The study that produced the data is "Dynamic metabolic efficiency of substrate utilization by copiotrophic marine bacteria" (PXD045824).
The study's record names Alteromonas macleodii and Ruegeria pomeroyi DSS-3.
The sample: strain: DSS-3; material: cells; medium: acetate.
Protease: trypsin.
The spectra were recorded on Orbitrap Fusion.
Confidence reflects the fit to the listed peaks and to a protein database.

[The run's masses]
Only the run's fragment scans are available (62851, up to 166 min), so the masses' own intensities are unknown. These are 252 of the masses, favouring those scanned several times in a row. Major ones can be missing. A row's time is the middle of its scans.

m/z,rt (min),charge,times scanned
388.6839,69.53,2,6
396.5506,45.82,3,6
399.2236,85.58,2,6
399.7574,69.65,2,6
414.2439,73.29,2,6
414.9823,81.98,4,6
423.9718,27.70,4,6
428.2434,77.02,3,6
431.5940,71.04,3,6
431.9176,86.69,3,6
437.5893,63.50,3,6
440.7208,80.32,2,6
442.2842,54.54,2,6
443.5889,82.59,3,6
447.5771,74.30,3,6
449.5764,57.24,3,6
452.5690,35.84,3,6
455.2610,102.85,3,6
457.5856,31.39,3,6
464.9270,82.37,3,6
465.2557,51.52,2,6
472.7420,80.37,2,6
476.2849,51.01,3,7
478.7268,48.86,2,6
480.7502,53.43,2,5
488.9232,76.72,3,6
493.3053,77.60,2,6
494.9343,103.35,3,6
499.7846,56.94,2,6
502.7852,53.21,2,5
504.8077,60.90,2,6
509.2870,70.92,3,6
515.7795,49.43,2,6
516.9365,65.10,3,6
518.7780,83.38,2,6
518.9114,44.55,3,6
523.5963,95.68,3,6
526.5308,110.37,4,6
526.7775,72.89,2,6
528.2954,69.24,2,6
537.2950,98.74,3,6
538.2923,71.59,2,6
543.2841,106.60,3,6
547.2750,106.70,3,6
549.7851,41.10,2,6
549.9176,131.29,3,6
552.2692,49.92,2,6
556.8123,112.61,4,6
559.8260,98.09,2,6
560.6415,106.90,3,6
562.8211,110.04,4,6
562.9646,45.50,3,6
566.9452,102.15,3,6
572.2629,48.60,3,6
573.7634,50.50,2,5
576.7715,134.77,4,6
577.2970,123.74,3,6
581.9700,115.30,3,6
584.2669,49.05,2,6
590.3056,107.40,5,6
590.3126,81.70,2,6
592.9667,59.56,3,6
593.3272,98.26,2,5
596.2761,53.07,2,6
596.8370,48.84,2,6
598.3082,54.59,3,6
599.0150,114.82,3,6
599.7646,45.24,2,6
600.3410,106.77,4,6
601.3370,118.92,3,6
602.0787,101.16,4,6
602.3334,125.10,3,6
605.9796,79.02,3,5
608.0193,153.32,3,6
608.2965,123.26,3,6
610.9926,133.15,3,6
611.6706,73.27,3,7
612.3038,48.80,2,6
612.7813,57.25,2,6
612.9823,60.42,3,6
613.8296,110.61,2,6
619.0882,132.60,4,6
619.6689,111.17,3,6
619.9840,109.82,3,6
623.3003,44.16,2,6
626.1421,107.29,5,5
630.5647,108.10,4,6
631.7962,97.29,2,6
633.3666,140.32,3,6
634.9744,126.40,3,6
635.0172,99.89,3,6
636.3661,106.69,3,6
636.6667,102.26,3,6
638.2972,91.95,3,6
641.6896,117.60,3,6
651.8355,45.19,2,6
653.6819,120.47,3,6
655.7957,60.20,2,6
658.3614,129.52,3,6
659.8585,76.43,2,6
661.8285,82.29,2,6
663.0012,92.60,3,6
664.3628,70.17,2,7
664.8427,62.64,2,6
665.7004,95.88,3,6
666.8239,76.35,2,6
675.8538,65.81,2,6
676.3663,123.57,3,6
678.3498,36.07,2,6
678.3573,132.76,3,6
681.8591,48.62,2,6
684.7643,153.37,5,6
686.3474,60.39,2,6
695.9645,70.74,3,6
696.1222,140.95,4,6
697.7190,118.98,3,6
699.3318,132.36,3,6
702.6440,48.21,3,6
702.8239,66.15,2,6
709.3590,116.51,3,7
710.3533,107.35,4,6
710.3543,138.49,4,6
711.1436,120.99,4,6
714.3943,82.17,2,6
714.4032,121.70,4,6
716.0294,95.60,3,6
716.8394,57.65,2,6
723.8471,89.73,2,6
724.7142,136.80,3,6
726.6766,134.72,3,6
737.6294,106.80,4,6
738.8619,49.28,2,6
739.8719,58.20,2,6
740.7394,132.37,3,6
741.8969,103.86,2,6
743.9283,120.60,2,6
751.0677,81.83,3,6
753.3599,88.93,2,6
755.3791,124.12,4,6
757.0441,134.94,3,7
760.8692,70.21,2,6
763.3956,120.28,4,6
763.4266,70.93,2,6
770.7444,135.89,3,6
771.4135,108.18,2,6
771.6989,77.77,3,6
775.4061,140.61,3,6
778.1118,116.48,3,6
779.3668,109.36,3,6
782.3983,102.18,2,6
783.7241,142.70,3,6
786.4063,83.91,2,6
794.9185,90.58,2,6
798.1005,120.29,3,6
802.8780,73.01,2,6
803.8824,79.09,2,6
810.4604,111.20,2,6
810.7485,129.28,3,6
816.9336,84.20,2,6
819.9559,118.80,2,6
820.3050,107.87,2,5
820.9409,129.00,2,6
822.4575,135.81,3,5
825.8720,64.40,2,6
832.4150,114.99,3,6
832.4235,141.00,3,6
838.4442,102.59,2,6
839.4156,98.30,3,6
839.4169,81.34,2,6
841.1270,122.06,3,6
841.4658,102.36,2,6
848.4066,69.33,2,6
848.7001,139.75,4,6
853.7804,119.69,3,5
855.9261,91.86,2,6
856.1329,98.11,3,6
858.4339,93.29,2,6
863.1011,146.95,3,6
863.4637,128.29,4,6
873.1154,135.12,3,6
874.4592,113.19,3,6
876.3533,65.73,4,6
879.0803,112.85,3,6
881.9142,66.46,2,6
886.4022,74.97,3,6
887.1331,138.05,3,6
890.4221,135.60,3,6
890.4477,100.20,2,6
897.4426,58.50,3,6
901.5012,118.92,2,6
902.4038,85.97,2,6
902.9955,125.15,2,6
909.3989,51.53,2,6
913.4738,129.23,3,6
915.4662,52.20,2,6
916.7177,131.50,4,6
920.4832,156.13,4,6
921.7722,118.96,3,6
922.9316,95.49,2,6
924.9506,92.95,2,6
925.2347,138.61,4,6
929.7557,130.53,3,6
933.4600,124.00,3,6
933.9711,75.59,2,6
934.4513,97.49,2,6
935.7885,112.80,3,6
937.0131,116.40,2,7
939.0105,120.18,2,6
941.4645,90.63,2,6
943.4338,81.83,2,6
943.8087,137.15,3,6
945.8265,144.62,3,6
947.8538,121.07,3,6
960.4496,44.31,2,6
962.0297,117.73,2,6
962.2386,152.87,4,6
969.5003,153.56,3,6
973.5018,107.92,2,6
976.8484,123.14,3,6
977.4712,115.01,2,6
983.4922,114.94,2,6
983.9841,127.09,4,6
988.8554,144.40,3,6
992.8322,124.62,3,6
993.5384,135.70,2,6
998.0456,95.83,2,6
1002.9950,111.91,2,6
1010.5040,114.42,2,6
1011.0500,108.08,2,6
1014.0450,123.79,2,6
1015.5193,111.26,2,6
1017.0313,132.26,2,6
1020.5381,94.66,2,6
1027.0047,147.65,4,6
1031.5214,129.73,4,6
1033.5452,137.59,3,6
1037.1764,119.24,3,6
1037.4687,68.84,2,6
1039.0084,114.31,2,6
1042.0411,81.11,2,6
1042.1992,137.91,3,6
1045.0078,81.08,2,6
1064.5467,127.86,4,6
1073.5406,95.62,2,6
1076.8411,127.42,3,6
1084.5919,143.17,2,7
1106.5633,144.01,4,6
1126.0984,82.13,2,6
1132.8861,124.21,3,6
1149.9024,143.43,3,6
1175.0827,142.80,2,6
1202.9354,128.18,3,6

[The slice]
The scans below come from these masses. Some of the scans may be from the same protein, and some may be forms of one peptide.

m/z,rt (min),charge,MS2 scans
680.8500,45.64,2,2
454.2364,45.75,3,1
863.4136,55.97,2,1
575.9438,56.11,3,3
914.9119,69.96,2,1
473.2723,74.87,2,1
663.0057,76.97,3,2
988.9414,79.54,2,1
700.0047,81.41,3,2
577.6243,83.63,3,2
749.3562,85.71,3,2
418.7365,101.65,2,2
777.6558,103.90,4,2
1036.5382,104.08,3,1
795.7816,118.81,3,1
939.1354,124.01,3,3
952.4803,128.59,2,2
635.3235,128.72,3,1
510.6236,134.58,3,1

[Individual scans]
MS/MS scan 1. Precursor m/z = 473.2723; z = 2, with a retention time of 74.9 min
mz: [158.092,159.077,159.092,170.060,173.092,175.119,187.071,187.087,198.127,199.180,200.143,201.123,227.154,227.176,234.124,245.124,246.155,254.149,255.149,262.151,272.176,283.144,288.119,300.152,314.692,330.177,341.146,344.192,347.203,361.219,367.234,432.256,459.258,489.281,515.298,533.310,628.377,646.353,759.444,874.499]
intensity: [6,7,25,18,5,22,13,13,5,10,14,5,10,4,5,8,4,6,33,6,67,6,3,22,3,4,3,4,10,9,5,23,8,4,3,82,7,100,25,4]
Peak identities: 175.119 = y(1) +R | 262.151 = y(2) +S | 361.219 = y(3) +V | 432.256 = y(4) +A | 874.499 = y(8) | 187.071 = b(2) +AD | 300.152 = b(3) +L | 158.092 = y(1)-NH3 | 245.124 = y(2)-NH3 | 344.192 = y(3)-NH3 | 515.298 = y(5)-H2O | 628.377 = y(6)-H2O | 314.692 = y(6)-H2O++ | 159.077 = a(2)
Peptide call: ADLLTAVSR (prob. 99%)

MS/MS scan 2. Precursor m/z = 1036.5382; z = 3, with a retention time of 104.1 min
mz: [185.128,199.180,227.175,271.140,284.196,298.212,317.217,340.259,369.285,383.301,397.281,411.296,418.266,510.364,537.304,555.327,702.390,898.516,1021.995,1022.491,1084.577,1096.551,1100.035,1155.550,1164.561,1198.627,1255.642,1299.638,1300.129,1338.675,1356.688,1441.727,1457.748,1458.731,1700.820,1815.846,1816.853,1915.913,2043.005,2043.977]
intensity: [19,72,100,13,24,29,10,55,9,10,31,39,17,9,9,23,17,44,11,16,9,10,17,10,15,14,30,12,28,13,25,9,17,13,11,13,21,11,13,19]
Peak identities: 317.217 = y(3) +VAK | 418.266 = y(4) +T | 555.327 = y(5) +H | 702.390 = y(6) +F | 898.516 = y(8) +PV | 1084.577 = y(10) +GE | 1198.627 = y(12) +GG | 1255.642 = y(13) +G | 1356.688 = y(14) +T | 1457.748 = y(15) +T | 1700.820 = y(17) +DQ | 1815.846 = y(18) +D | 1021.995 = y(21)++ +GAV | 1100.035 = y(23)++ +GV | 1164.561 = y(24)++ +E | 227.175 = b(2) +II | 340.259 = b(3) +L | 411.296 = b(4) +A | 510.364 = b(5) +V | 1338.675 = y(14)-H2O | 1155.550 = y(24)-H2O++ | 199.180 = a(2) | 383.301 = a(4) | 185.128 = internal LA | 271.140 = internal VGN | 284.196 = internal LAV | 298.212 = internal ILA | 397.281 = internal ILAV | 1022.491 = y(21)++ 13C | 1816.853 = y(18) 13C
Peptide call: IILAVGNVEGVGAVDDQTTGGGGEPVFHTVAK (prob. 99%)

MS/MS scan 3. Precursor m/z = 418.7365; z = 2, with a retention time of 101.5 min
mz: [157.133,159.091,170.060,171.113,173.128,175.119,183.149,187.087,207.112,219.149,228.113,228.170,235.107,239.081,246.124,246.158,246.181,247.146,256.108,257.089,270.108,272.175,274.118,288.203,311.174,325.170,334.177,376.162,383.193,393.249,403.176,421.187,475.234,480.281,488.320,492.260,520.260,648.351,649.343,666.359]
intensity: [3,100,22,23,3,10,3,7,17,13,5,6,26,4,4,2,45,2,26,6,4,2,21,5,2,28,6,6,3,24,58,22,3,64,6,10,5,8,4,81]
Peak identities: 246.181 = y(2) +VK | 393.249 = y(3) +F | 480.281 = y(4) +S | 666.359 = y(5) +W | 171.113 = b(2) +GL | 228.170 = y(2)-H2O | 648.351 = y(5)-H2O | 325.170 = y(5)-NH3++ | 207.112 = internal SF-CO | 219.149 = internal FV-CO | 235.107 = internal SF | 246.124 = internal WS-CO | 247.146 = internal FV | 256.108 = internal WS-H2O | 274.118 = internal WS | 334.177 = internal SFV | 403.176 = internal WSF-H2O | 421.187 = internal WSF | 159.091 = imm(W)
Peptide call: GLWSFVK (prob. 98%)

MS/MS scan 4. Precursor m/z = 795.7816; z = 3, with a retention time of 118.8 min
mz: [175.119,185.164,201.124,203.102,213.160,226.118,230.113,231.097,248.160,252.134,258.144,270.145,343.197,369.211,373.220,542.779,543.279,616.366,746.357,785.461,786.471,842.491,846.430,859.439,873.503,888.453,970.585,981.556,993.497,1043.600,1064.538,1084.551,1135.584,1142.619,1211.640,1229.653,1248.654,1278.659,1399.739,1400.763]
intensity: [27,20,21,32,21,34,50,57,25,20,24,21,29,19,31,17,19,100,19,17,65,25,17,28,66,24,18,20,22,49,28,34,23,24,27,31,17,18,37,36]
Peak identities: 248.160 = y(2) +TK | 616.366 = y(6) | 786.471 = y(8) +GL | 873.503 = y(9) +S | 1043.600 = y(11) +GL | 231.097 = b(2) +TE | 1142.619 = b(10) | 1229.653 = b(11) +S | 1211.640 = b(11)-H2O | 203.102 = a(2) | 201.124 = internal SL | 252.134 = internal PAT-H2O | 258.144 = internal SLG | 270.145 = internal PAT | 369.211 = internal PATV
Peptide call: TEIGIRPEFVSLGLSGLPATVTK (prob. 90%)

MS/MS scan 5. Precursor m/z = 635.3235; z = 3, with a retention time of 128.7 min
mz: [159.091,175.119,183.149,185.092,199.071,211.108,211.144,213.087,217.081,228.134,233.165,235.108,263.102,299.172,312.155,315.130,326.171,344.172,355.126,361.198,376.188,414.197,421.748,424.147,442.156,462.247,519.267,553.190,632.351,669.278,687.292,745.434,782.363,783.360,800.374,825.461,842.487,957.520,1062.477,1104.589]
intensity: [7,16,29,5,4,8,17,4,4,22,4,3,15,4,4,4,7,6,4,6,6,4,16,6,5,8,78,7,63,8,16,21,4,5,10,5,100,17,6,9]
Peak identities: 175.119 = y(1) +R | 361.198 = y(2) +W | 462.247 = y(3) +T | 519.267 = y(4) +G | 632.351 = y(5) +L | 745.434 = y(6) +L | 842.487 = y(7) +P | 421.748 = y(7)++ | 957.520 = y(8) +D | 1104.589 = y(9) +F | 228.134 = b(2) +VQ | 299.172 = b(3) +A | 414.197 = b(4) +D | 687.292 = b(7) +GSE | 800.374 = b(8) +L | 1062.477 = b(10) +FD | 344.172 = y(2)-NH3 | 825.461 = y(7)-NH3 | 211.108 = b(2)-NH3 | 669.278 = b(7)-H2O | 782.363 = b(8)-H2O | 783.360 = b(8)-NH3 | 183.149 = internal PL-CO | 185.092 = internal DP-CO | 199.071 = internal SE-H2O | 211.144 = internal PL | 213.087 = internal DP | 217.081 = internal SE | 235.108 = internal FD-CO | 263.102 = internal FD | 315.130 = internal QAD | 326.171 = internal DPL | 376.188 = internal LFD | 159.091 = imm(W)
Peptide call: VQADGSELFDPLLGTWR (prob. 99%)

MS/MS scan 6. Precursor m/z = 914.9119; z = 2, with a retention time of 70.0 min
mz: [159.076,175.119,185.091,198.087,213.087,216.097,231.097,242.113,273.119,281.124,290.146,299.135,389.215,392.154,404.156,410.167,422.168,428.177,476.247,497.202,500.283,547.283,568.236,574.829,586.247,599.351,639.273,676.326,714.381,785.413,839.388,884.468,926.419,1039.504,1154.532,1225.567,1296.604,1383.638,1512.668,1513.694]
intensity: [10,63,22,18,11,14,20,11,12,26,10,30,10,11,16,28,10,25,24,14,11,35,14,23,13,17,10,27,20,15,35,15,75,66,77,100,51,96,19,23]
Peak identities: 175.119 = y(1) +R | 290.146 = y(2) +D | 389.215 = y(3) +V | 476.247 = y(4) +S | 547.283 = y(5) +A | 676.326 = y(6) +E | 839.388 = y(7) +Y | 926.419 = y(8) +S | 1039.504 = y(9) +L | 1154.532 = y(10) +D | 1225.567 = y(11) +A | 1296.604 = y(12) +A | 1383.638 = y(13) +S | 1512.668 = y(14) +E | 216.097 = b(3) +GGT | 273.119 = y(2)-NH3 | 198.087 = b(3)-H2O | 299.135 = b(4)-H2O | 428.177 = b(5)-H2O | 586.247 = b(7)-H2O | 159.076 = internal GT | 213.087 = internal TE-H2O | 231.097 = internal TE
Peptide call: GGTTESAADLSYEASVDR (prob. 99%)

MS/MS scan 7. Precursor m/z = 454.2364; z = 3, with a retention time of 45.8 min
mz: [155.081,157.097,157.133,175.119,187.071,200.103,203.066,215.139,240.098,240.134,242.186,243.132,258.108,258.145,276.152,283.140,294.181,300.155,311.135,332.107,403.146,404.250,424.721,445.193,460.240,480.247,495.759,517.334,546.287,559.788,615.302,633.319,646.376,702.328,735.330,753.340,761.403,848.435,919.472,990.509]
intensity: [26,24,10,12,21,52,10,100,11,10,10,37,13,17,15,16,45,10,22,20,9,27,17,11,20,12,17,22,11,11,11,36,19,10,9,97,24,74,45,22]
Peak identities: 276.152 = y(2) +EK | 404.250 = y(3) +K | 517.334 = y(4) +L | 646.376 = y(5) +E | 761.403 = y(6) +D | 848.435 = y(7) +S | 424.721 = y(7)++ | 919.472 = y(8) +A | 460.240 = y(8)++ | 990.509 = y(9) +A | 495.759 = y(9)++ | 559.788 = y(11)++ +GA | 243.132 = b(2) +LE | 300.155 = b(3) +G | 258.145 = y(2)-H2O | 615.302 = y(12)-H2O++ | 215.139 = a(2) | 187.071 = internal EG | 200.103 = internal GAA | 203.066 = internal SD | 240.098 = internal EGA-H2O | 242.186 = internal LK | 258.108 = internal EGA | 332.107 = internal SDE | 403.146 = internal ASDE | 445.193 = internal SDEL
Peptide call: LEGAAASDELKEK (prob. 99%)

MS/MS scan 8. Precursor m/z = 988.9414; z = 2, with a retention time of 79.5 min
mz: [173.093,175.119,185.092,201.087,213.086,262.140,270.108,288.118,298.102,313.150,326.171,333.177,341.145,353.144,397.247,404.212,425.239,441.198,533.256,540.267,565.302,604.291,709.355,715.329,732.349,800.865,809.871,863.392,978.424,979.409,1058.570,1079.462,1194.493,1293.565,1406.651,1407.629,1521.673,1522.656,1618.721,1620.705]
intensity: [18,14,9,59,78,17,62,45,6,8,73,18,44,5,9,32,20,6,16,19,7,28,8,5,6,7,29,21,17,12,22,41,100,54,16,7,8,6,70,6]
Peak identities: 262.140 = y(2) +DK | 333.177 = y(3) +A | 404.212 = y(4) +A | 533.256 = y(5) +E | 604.291 = y(6) +A | 732.349 = y(7) +Q | 863.392 = y(8) +M | 978.424 = y(9) +D | 1079.462 = y(10) +T | 1194.493 = y(11) +D | 1293.565 = y(12) +V | 1406.651 = y(13) +L | 1521.673 = y(14) +D | 1618.721 = y(15) +P | 809.871 = y(15)++ | 201.087 = b(2) +AE | 288.118 = b(3) +S | 715.329 = y(7)-NH3 | 800.865 = y(15)-H2O++ | 270.108 = b(3)-H2O | 341.145 = b(4)-H2O | 173.093 = a(2) | 185.092 = internal PD-CO | 213.086 = internal PD | 326.171 = internal PDL | 425.239 = internal PDLV | 540.267 = internal PDLVD
Peptide call: AESAPDLVDTDMQAEAADK (prob. 99%)

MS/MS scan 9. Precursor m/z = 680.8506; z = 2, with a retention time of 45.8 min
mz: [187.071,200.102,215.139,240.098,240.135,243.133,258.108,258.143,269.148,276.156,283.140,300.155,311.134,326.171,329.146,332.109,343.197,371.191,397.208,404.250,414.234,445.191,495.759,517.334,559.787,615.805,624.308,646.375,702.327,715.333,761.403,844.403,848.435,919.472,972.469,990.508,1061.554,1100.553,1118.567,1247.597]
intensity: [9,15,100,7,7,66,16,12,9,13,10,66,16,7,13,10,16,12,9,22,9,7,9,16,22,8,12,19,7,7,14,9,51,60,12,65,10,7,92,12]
The same neutral mass as scan 7, at another charge and at about the same time. The peaks in common include scan 7's y(4), y(5), y(6), y(7), y(8), y(9), y(9)++ and y(11)++.
Peak identities: 276.156 = y(2) +EK | 404.250 = y(3) +K | 517.334 = y(4) +L | 646.375 = y(5) +E | 761.403 = y(6) +D | 848.435 = y(7) +S | 919.472 = y(8) +A | 990.508 = y(9) +A | 495.759 = y(9)++ | 1061.554 = y(10) +A | 1118.567 = y(11) +G | 559.787 = y(11)++ | 624.308 = y(12)++ +E | 243.133 = b(2) +LE | 300.155 = b(3) +G | 371.191 = b(4) +A | 258.143 = y(2)-H2O | 1100.553 = y(11)-H2O | 215.139 = a(2) | 343.197 = a(4) | 187.071 = internal EG | 200.102 = internal GAA | 240.098 = internal EGA-H2O | 258.108 = internal EGA | 329.146 = internal EGAA | 332.109 = internal SDE | 445.191 = internal SDEL
Peptide call: LEGAAASDELKEK (prob. 99%)

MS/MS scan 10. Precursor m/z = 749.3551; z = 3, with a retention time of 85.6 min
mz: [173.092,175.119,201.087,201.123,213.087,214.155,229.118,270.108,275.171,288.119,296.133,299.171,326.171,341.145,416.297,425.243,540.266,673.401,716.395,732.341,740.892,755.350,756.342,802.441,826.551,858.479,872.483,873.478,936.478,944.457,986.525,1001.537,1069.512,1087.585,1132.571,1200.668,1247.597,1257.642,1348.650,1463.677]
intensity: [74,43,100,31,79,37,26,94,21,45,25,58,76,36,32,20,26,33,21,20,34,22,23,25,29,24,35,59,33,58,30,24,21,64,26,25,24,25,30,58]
Relative to scan 8, the neutral mass is about 269.18 Da heavier. The peaks in common include scan 8's b(2) and b(3). Moved by the same mass: scan 8's y(4) to 673.401 (y(6) here), y(5) to 802.441 (y(7) here), y(6) to 873.478 (y(8) here), y(7) to 1001.537 (y(9) here), y(8) to 1132.571 (y(10) here).
Peak identities: 175.119 = y(1) +R | 416.297 = y(3) +KI | 673.401 = y(6) +AAD | 802.441 = y(7) +E | 873.478 = y(8) +A | 1001.537 = y(9) +Q | 1132.571 = y(10) +M | 1247.597 = y(11) +D | 1348.650 = y(12) +T | 1463.677 = y(13) +D | 732.341 = y(13)++ | 944.457 = y(17)++ | 201.087 = b(2) +AE | 288.119 = b(3) +S | 270.108 = b(3)-H2O | 341.145 = b(4)-H2O | 173.092 = a(2) | 201.123 = internal DL-CO | 213.087 = internal PD | 229.118 = internal DL | 326.171 = internal PDL | 540.266 = internal PDLVD
Peptide call: AESAPDLVDTDMQAEAADKIR (prob. 99%)

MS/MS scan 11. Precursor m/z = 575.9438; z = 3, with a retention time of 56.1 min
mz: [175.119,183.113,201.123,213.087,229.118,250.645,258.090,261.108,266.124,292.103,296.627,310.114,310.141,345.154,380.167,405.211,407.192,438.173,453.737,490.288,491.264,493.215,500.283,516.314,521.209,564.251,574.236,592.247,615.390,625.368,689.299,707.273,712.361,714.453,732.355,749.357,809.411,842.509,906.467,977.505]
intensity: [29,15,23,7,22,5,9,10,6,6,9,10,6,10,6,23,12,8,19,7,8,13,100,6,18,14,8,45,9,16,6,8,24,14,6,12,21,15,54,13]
Peak identities: 175.119 = y(1) +R | 500.283 = y(4) +PID | 250.645 = y(4)++ | 712.361 = y(6) +PD | 809.411 = y(7) +P | 405.211 = y(7)++ | 906.467 = y(8) +P | 453.737 = y(8)++ | 977.505 = y(9) +A | 749.357 = y(14)++ | 229.118 = b(2) +ID | 201.123 = a(2) | 213.087 = internal DP | 266.124 = internal GHA | 310.141 = internal PPD | 380.167 = internal NGHA | 407.192 = internal PPPD | 521.209 = internal PDNGH | 592.247 = internal PDNGHA
Peptide call: IDPDNGHAPPPDPIDR (prob. 90%)

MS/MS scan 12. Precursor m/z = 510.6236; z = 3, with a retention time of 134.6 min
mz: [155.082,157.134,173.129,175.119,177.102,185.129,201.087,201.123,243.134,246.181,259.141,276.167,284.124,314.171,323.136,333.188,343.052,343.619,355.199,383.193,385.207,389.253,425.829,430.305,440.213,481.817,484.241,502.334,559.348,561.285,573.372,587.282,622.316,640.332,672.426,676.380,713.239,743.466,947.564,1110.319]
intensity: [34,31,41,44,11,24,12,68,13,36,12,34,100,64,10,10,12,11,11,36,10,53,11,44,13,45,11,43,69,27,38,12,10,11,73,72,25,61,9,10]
Peak identities: 246.181 = y(2) +VK | 430.305 = y(4) +AL | 559.348 = y(5) +E | 672.426 = y(6) +L | 743.466 = y(7) +A | 947.564 = y(9) +GF | 201.123 = b(2) +LS | 355.199 = b(4) +PG | 484.241 = b(5) +E | 640.332 = b(7) +VG | 622.316 = b(7)-H2O | 173.129 = a(2) | 284.124 = internal PGE | 314.171 = internal ALE | 383.193 = internal PGEV | 385.207 = internal ALEA | 440.213 = internal PGEVG | 587.282 = internal PGEVGF
Peptide call: LSPGEVGFALEALVK (prob. 99%)

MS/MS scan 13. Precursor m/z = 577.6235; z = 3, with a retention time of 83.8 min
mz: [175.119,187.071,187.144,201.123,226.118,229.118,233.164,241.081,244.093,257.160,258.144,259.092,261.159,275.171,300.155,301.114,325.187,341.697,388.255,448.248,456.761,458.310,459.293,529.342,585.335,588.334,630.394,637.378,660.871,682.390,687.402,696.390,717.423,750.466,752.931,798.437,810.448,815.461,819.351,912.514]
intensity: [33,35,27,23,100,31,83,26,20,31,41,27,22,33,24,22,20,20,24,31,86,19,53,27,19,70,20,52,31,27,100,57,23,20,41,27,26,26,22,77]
Peak identities: 275.171 = y(2) +QK | 388.255 = y(3) +L | 459.293 = y(4) +A | 588.334 = y(5) +E | 687.402 = y(6) +V | 815.461 = y(7) +Q | 912.514 = y(8) +P | 456.761 = y(8)++ | 261.159 = b(2) +LF | 819.351 = b(8) | 257.160 = y(2)-H2O | 258.144 = y(2)-NH3 | 798.437 = y(7)-NH3 | 448.248 = y(8)-NH3++ | 233.164 = a(2) | 187.071 = internal GE | 201.123 = internal VE-CO | 226.118 = internal PQ | 229.118 = internal VE | 241.081 = internal EE-H2O | 244.093 = internal GGE | 259.092 = internal EE | 300.155 = internal VEA | 301.114 = internal GGGE | 325.187 = internal PQV
Peptide call: LFGGGEEEPQVEALQK (prob. 99%)
Probably mixed in: ITEDKYNFSTAGIIR (3+), giving 175.119 = y(1) | 458.310 = y(4) | 529.342 = y(5) | 630.394 = y(6) | 717.423 = y(7)

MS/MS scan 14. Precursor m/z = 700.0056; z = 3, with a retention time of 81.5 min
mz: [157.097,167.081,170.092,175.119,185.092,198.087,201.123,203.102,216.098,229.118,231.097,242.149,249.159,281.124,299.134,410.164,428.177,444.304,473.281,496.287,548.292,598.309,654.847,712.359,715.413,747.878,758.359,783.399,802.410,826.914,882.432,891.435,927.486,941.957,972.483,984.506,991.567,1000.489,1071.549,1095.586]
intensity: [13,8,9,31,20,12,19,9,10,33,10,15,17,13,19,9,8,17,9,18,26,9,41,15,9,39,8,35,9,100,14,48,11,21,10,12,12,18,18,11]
Peak identities: 175.119 = y(1) +R | 444.304 = y(3) +RL | 598.309 = y(10)++ | 654.847 = y(11)++ +L | 712.359 = y(12)++ +D | 747.878 = y(13)++ +A | 783.399 = y(14)++ +A | 826.914 = y(15)++ +S | 891.435 = y(16)++ +E | 941.957 = y(17)++ +T | 216.098 = b(3) +GGT | 882.432 = y(16)-H2O++ | 198.087 = b(3)-H2O | 299.134 = b(4)-H2O | 428.177 = b(5)-H2O | 185.092 = internal TT-H2O | 201.123 = internal LS | 203.102 = internal TT | 229.118 = internal DL | 231.097 = internal TE
Peptide call: GGTTESAADLSYEASVDRLR (prob. 99%)

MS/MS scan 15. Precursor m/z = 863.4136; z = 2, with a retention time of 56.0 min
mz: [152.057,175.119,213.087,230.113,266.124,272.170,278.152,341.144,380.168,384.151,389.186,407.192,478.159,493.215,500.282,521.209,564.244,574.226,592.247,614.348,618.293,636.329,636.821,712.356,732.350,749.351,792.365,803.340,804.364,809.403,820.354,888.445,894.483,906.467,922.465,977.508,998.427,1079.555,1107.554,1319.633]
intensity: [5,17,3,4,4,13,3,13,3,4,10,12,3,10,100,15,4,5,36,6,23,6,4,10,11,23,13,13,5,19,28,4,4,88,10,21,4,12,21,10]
The same neutral mass as scan 11, in a different charge state and at about the same time. The peaks in common include scan 11's y(1), y(4), y(6), y(7), y(8), y(9) and y(14)++.
Peak identities: 175.119 = y(1) +R | 500.282 = y(4) +PID | 712.356 = y(6) +PD | 809.403 = y(7) +P | 906.467 = y(8) +P | 977.508 = y(9) +A | 749.351 = y(14)++ | 820.354 = b(8) | 888.445 = y(8)-H2O | 803.340 = b(8)-NH3 | 792.365 = a(8) | 213.087 = internal DP | 266.124 = internal GHA | 380.168 = internal NGHA | 384.151 = internal PDNG | 407.192 = internal PPPD | 521.209 = internal PDNGH | 592.247 = internal PDNGHA
Peptide call: IDPDNGHAPPPDPIDR (prob. 90%)

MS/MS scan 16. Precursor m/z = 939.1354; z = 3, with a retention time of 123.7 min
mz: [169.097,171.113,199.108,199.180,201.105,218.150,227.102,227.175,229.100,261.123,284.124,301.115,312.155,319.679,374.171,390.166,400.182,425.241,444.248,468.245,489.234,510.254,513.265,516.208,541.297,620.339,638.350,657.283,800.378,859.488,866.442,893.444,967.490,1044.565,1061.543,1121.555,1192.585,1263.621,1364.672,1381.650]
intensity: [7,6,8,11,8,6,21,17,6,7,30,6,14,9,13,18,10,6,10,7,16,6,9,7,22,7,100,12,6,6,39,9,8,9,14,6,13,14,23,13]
Peak identities: -
Peptide call: no confident match

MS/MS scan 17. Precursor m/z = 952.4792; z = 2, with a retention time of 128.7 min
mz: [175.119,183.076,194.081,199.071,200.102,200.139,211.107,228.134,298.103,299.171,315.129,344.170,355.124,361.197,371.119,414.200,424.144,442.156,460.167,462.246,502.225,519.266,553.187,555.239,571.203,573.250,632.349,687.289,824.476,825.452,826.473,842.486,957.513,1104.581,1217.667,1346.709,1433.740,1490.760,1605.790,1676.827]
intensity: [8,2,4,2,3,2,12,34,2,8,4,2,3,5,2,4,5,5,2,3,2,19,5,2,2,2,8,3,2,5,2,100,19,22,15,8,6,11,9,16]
The same neutral mass as scan 5, at another charge and at about the same time. The peaks in common include scan 5's y(1), y(2), y(3), y(4), y(5), y(7), y(8) and y(9).
Peak identities: 175.119 = y(1) +R | 361.197 = y(2) +W | 462.246 = y(3) +T | 519.266 = y(4) +G | 632.349 = y(5) +L | 842.486 = y(7) +PL | 957.513 = y(8) +D | 1104.581 = y(9) +F | 1217.667 = y(10) +L | 1346.709 = y(11) +E | 1433.740 = y(12) +S | 1490.760 = y(13) +G | 1605.790 = y(14) +D | 1676.827 = y(15) +A | 228.134 = b(2) +VQ | 299.171 = b(3) +A | 414.200 = b(4) +D | 687.289 = b(7) +GSE | 344.170 = y(2)-NH3 | 824.476 = y(7)-H2O | 825.452 = y(7)-NH3 | 211.107 = b(2)-NH3 | 200.139 = a(2) | 200.102 = internal QA | 315.129 = internal QAD
Peptide call: VQADGSELFDPLLGTWR (prob. 99%)

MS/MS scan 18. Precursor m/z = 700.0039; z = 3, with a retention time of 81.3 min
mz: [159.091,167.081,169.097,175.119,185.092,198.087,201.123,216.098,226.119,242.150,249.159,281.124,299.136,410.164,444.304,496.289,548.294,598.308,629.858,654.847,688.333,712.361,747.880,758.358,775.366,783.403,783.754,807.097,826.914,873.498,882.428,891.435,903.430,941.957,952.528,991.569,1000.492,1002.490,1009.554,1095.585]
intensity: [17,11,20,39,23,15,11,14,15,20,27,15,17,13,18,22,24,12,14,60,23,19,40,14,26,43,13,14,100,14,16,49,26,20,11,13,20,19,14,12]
The same precursor as scan 14 and at about the same time. Shared peaks include scan 14's y(10)++, y(11)++, y(12)++, y(13)++, y(14)++, y(15)++, y(16)++ and y(17)++.
Peak identities: 175.119 = y(1) +R | 444.304 = y(3) +RL | 598.308 = y(10)++ | 654.847 = y(11)++ +L | 712.361 = y(12)++ +D | 747.880 = y(13)++ +A | 783.403 = y(14)++ +A | 826.914 = y(15)++ +S | 891.435 = y(16)++ +E | 941.957 = y(17)++ +T | 216.098 = b(3) +GGT | 882.428 = y(16)-H2O++ | 198.087 = b(3)-H2O | 299.136 = b(4)-H2O | 201.123 = internal LS
Peptide call: GGTTESAADLSYEASVDRLR (prob. 99%)

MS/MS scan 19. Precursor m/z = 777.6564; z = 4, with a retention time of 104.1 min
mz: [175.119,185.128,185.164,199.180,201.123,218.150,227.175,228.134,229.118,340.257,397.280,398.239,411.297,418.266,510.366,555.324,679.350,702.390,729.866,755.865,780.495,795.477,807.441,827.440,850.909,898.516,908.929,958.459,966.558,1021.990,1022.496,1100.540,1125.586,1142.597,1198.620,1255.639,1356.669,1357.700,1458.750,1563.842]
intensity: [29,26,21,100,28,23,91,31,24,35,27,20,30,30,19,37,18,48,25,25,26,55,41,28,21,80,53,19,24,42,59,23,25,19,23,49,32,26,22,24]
The same neutral mass as scan 2, in a different charge state and at about the same time. Shared peaks include scan 2's y(4), y(5), y(6), y(8), y(12), y(13), y(14) and y(21)++.
Peak identities: 218.150 = y(2) +AK | 418.266 = y(4) +TV | 555.324 = y(5) +H | 702.390 = y(6) +F | 898.516 = y(8) +PV | 1198.620 = y(12) | 1255.639 = y(13) +G | 1356.669 = y(14) +T | 850.909 = y(17)++ +DQT | 1021.990 = y(21)++ | 227.175 = b(2) +II | 340.257 = b(3) +L | 411.297 = b(4) +A | 510.366 = b(5) +V | 780.495 = b(8) +GNV | 966.558 = b(10) +EG | 201.123 = y(2)-NH3 | 199.180 = a(2) | 185.128 = internal LA | 228.134 = internal AVG | 229.118 = internal VE | 397.280 = internal ILAV | 1022.496 = y(21)++ 13C
Peptide call: IILAVGNVEGVGAVDDQTTGGGGEPVFHTVAK (prob. 99%)

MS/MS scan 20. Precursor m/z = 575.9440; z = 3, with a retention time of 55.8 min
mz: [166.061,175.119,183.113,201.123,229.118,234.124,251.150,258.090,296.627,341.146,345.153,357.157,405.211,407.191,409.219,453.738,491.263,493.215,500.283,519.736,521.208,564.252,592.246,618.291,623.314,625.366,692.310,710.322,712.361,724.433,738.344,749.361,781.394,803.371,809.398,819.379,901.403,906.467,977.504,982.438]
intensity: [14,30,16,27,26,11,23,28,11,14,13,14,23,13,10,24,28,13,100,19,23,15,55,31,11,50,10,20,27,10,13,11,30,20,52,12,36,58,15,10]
The same precursor as scan 11 and at about the same time. Shared peaks include that scan's y(1), y(4), y(6), y(7)++, y(8), y(8)++, y(9) and y(14)++.
Peak identities: 175.119 = y(1) +R | 500.283 = y(4) +PID | 712.361 = y(6) +PD | 405.211 = y(7)++ +P | 906.467 = y(8) +P | 453.738 = y(8)++ | 977.504 = y(9) +A | 749.361 = y(14)++ | 229.118 = b(2) +ID | 201.123 = a(2) | 407.191 = internal PPPD | 521.208 = internal PDNGH | 592.246 = internal PDNGHA
Peptide call: IDPDNGHAPPPDPIDR (prob. 90%)

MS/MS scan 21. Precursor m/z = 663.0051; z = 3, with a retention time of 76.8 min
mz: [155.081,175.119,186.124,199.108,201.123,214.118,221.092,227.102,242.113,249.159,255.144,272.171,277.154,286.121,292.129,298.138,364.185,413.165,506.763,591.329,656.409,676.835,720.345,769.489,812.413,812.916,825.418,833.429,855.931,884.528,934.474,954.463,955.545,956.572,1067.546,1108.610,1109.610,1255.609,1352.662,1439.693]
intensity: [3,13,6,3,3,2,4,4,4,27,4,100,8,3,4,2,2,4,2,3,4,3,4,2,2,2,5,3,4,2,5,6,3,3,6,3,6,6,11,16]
Peak identities: 175.119 = y(1) +R | 272.171 = y(2) +P | 812.413 = y(16)++ | 855.931 = y(17)++ +S | 277.154 = b(2) +YI | 364.185 = b(3) +S | 255.144 = y(2)-NH3 | 1255.609 = b(12)-NH3 | 249.159 = a(2) | 155.081 = internal PG | 201.123 = internal IS | 242.113 = internal SPG | 286.121 = internal PGM | 812.916 = y(16)++ 13C
Peptide call: YISPGMIEARPGAVTGDPR (prob. 60%)

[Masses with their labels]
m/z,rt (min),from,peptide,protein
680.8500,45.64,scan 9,LEGAAASDELKEK,LysM/phospholipid-binding domain protein (Q5LP46)
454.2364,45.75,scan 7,LEGAAASDELKEK,LysM/phospholipid-binding domain protein (Q5LP46)
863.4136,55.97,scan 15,IDPDNGHAPPPDPIDR,"Serine protease, subtilase family (Q5LL24)"
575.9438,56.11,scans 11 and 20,IDPDNGHAPPPDPIDR,"Serine protease, subtilase family (Q5LL24)"
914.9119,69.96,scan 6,GGTTESAADLSYEASVDR,"Serine protease, subtilase family (Q5LL24)"
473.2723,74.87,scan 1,ADLLTAVSR,"Serine protease, subtilase family (Q5LL24)"
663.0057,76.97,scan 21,YISPGMIEARPGAVTGDPR (uncertain),"Serine protease, subtilase family (Q5LL24), if the peptide is right"
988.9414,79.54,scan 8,AESAPDLVDTDMQAEAADK,"Serine protease, subtilase family (Q5LL24)"
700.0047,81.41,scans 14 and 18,GGTTESAADLSYEASVDRLR,"Serine protease, subtilase family (Q5LL24)"
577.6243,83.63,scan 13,LFGGGEEEPQVEALQK,LysM/phospholipid-binding domain protein (Q5LP46)
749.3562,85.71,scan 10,AESAPDLVDTDMQAEAADKIR,"Serine protease, subtilase family (Q5LL24)"
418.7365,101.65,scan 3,GLWSFVK,LysM/phospholipid-binding domain protein (Q5LP46)
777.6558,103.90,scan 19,IILAVGNVEGVGAVDDQTTGGGGEPVFHTVAK,LysM/phospholipid-binding domain protein (Q5LP46)
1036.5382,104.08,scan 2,IILAVGNVEGVGAVDDQTTGGGGEPVFHTVAK,LysM/phospholipid-binding domain protein (Q5LP46)
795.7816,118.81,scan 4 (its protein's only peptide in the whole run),TEIGIRPEFVSLGLSGLPATVTK,"Sugar ABC transporter, ATP-binding protein (Q5LVT5) (rests on one peptide)"
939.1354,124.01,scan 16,not assigned,-
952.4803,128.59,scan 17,VQADGSELFDPLLGTWR,"Serine protease, subtilase family (Q5LL24)"
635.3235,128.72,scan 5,VQADGSELFDPLLGTWR,"Serine protease, subtilase family (Q5LL24)"
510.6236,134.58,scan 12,LSPGEVGFALEALVK,"Serine protease, subtilase family (Q5LL24)"

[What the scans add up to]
- Scans 1, 5, 6, 8, 10, 11, 12, 14, 15, 17, 18 and 20: 8 peptides of Serine protease, subtilase family (SPOA0205, Q5LL24). These scans cover residues 537-556, 575-595, 610-624, 633-658 and 765-780 of its 921 residues. Scan 21 may belong here too.
- Scans 2, 3, 7, 9, 13 and 19: 4 peptides of LysM/phospholipid-binding domain protein (SPO3004, Q5LP46). These scans cover residues 2-8, 14-29 and 52-96 of its 142 residues.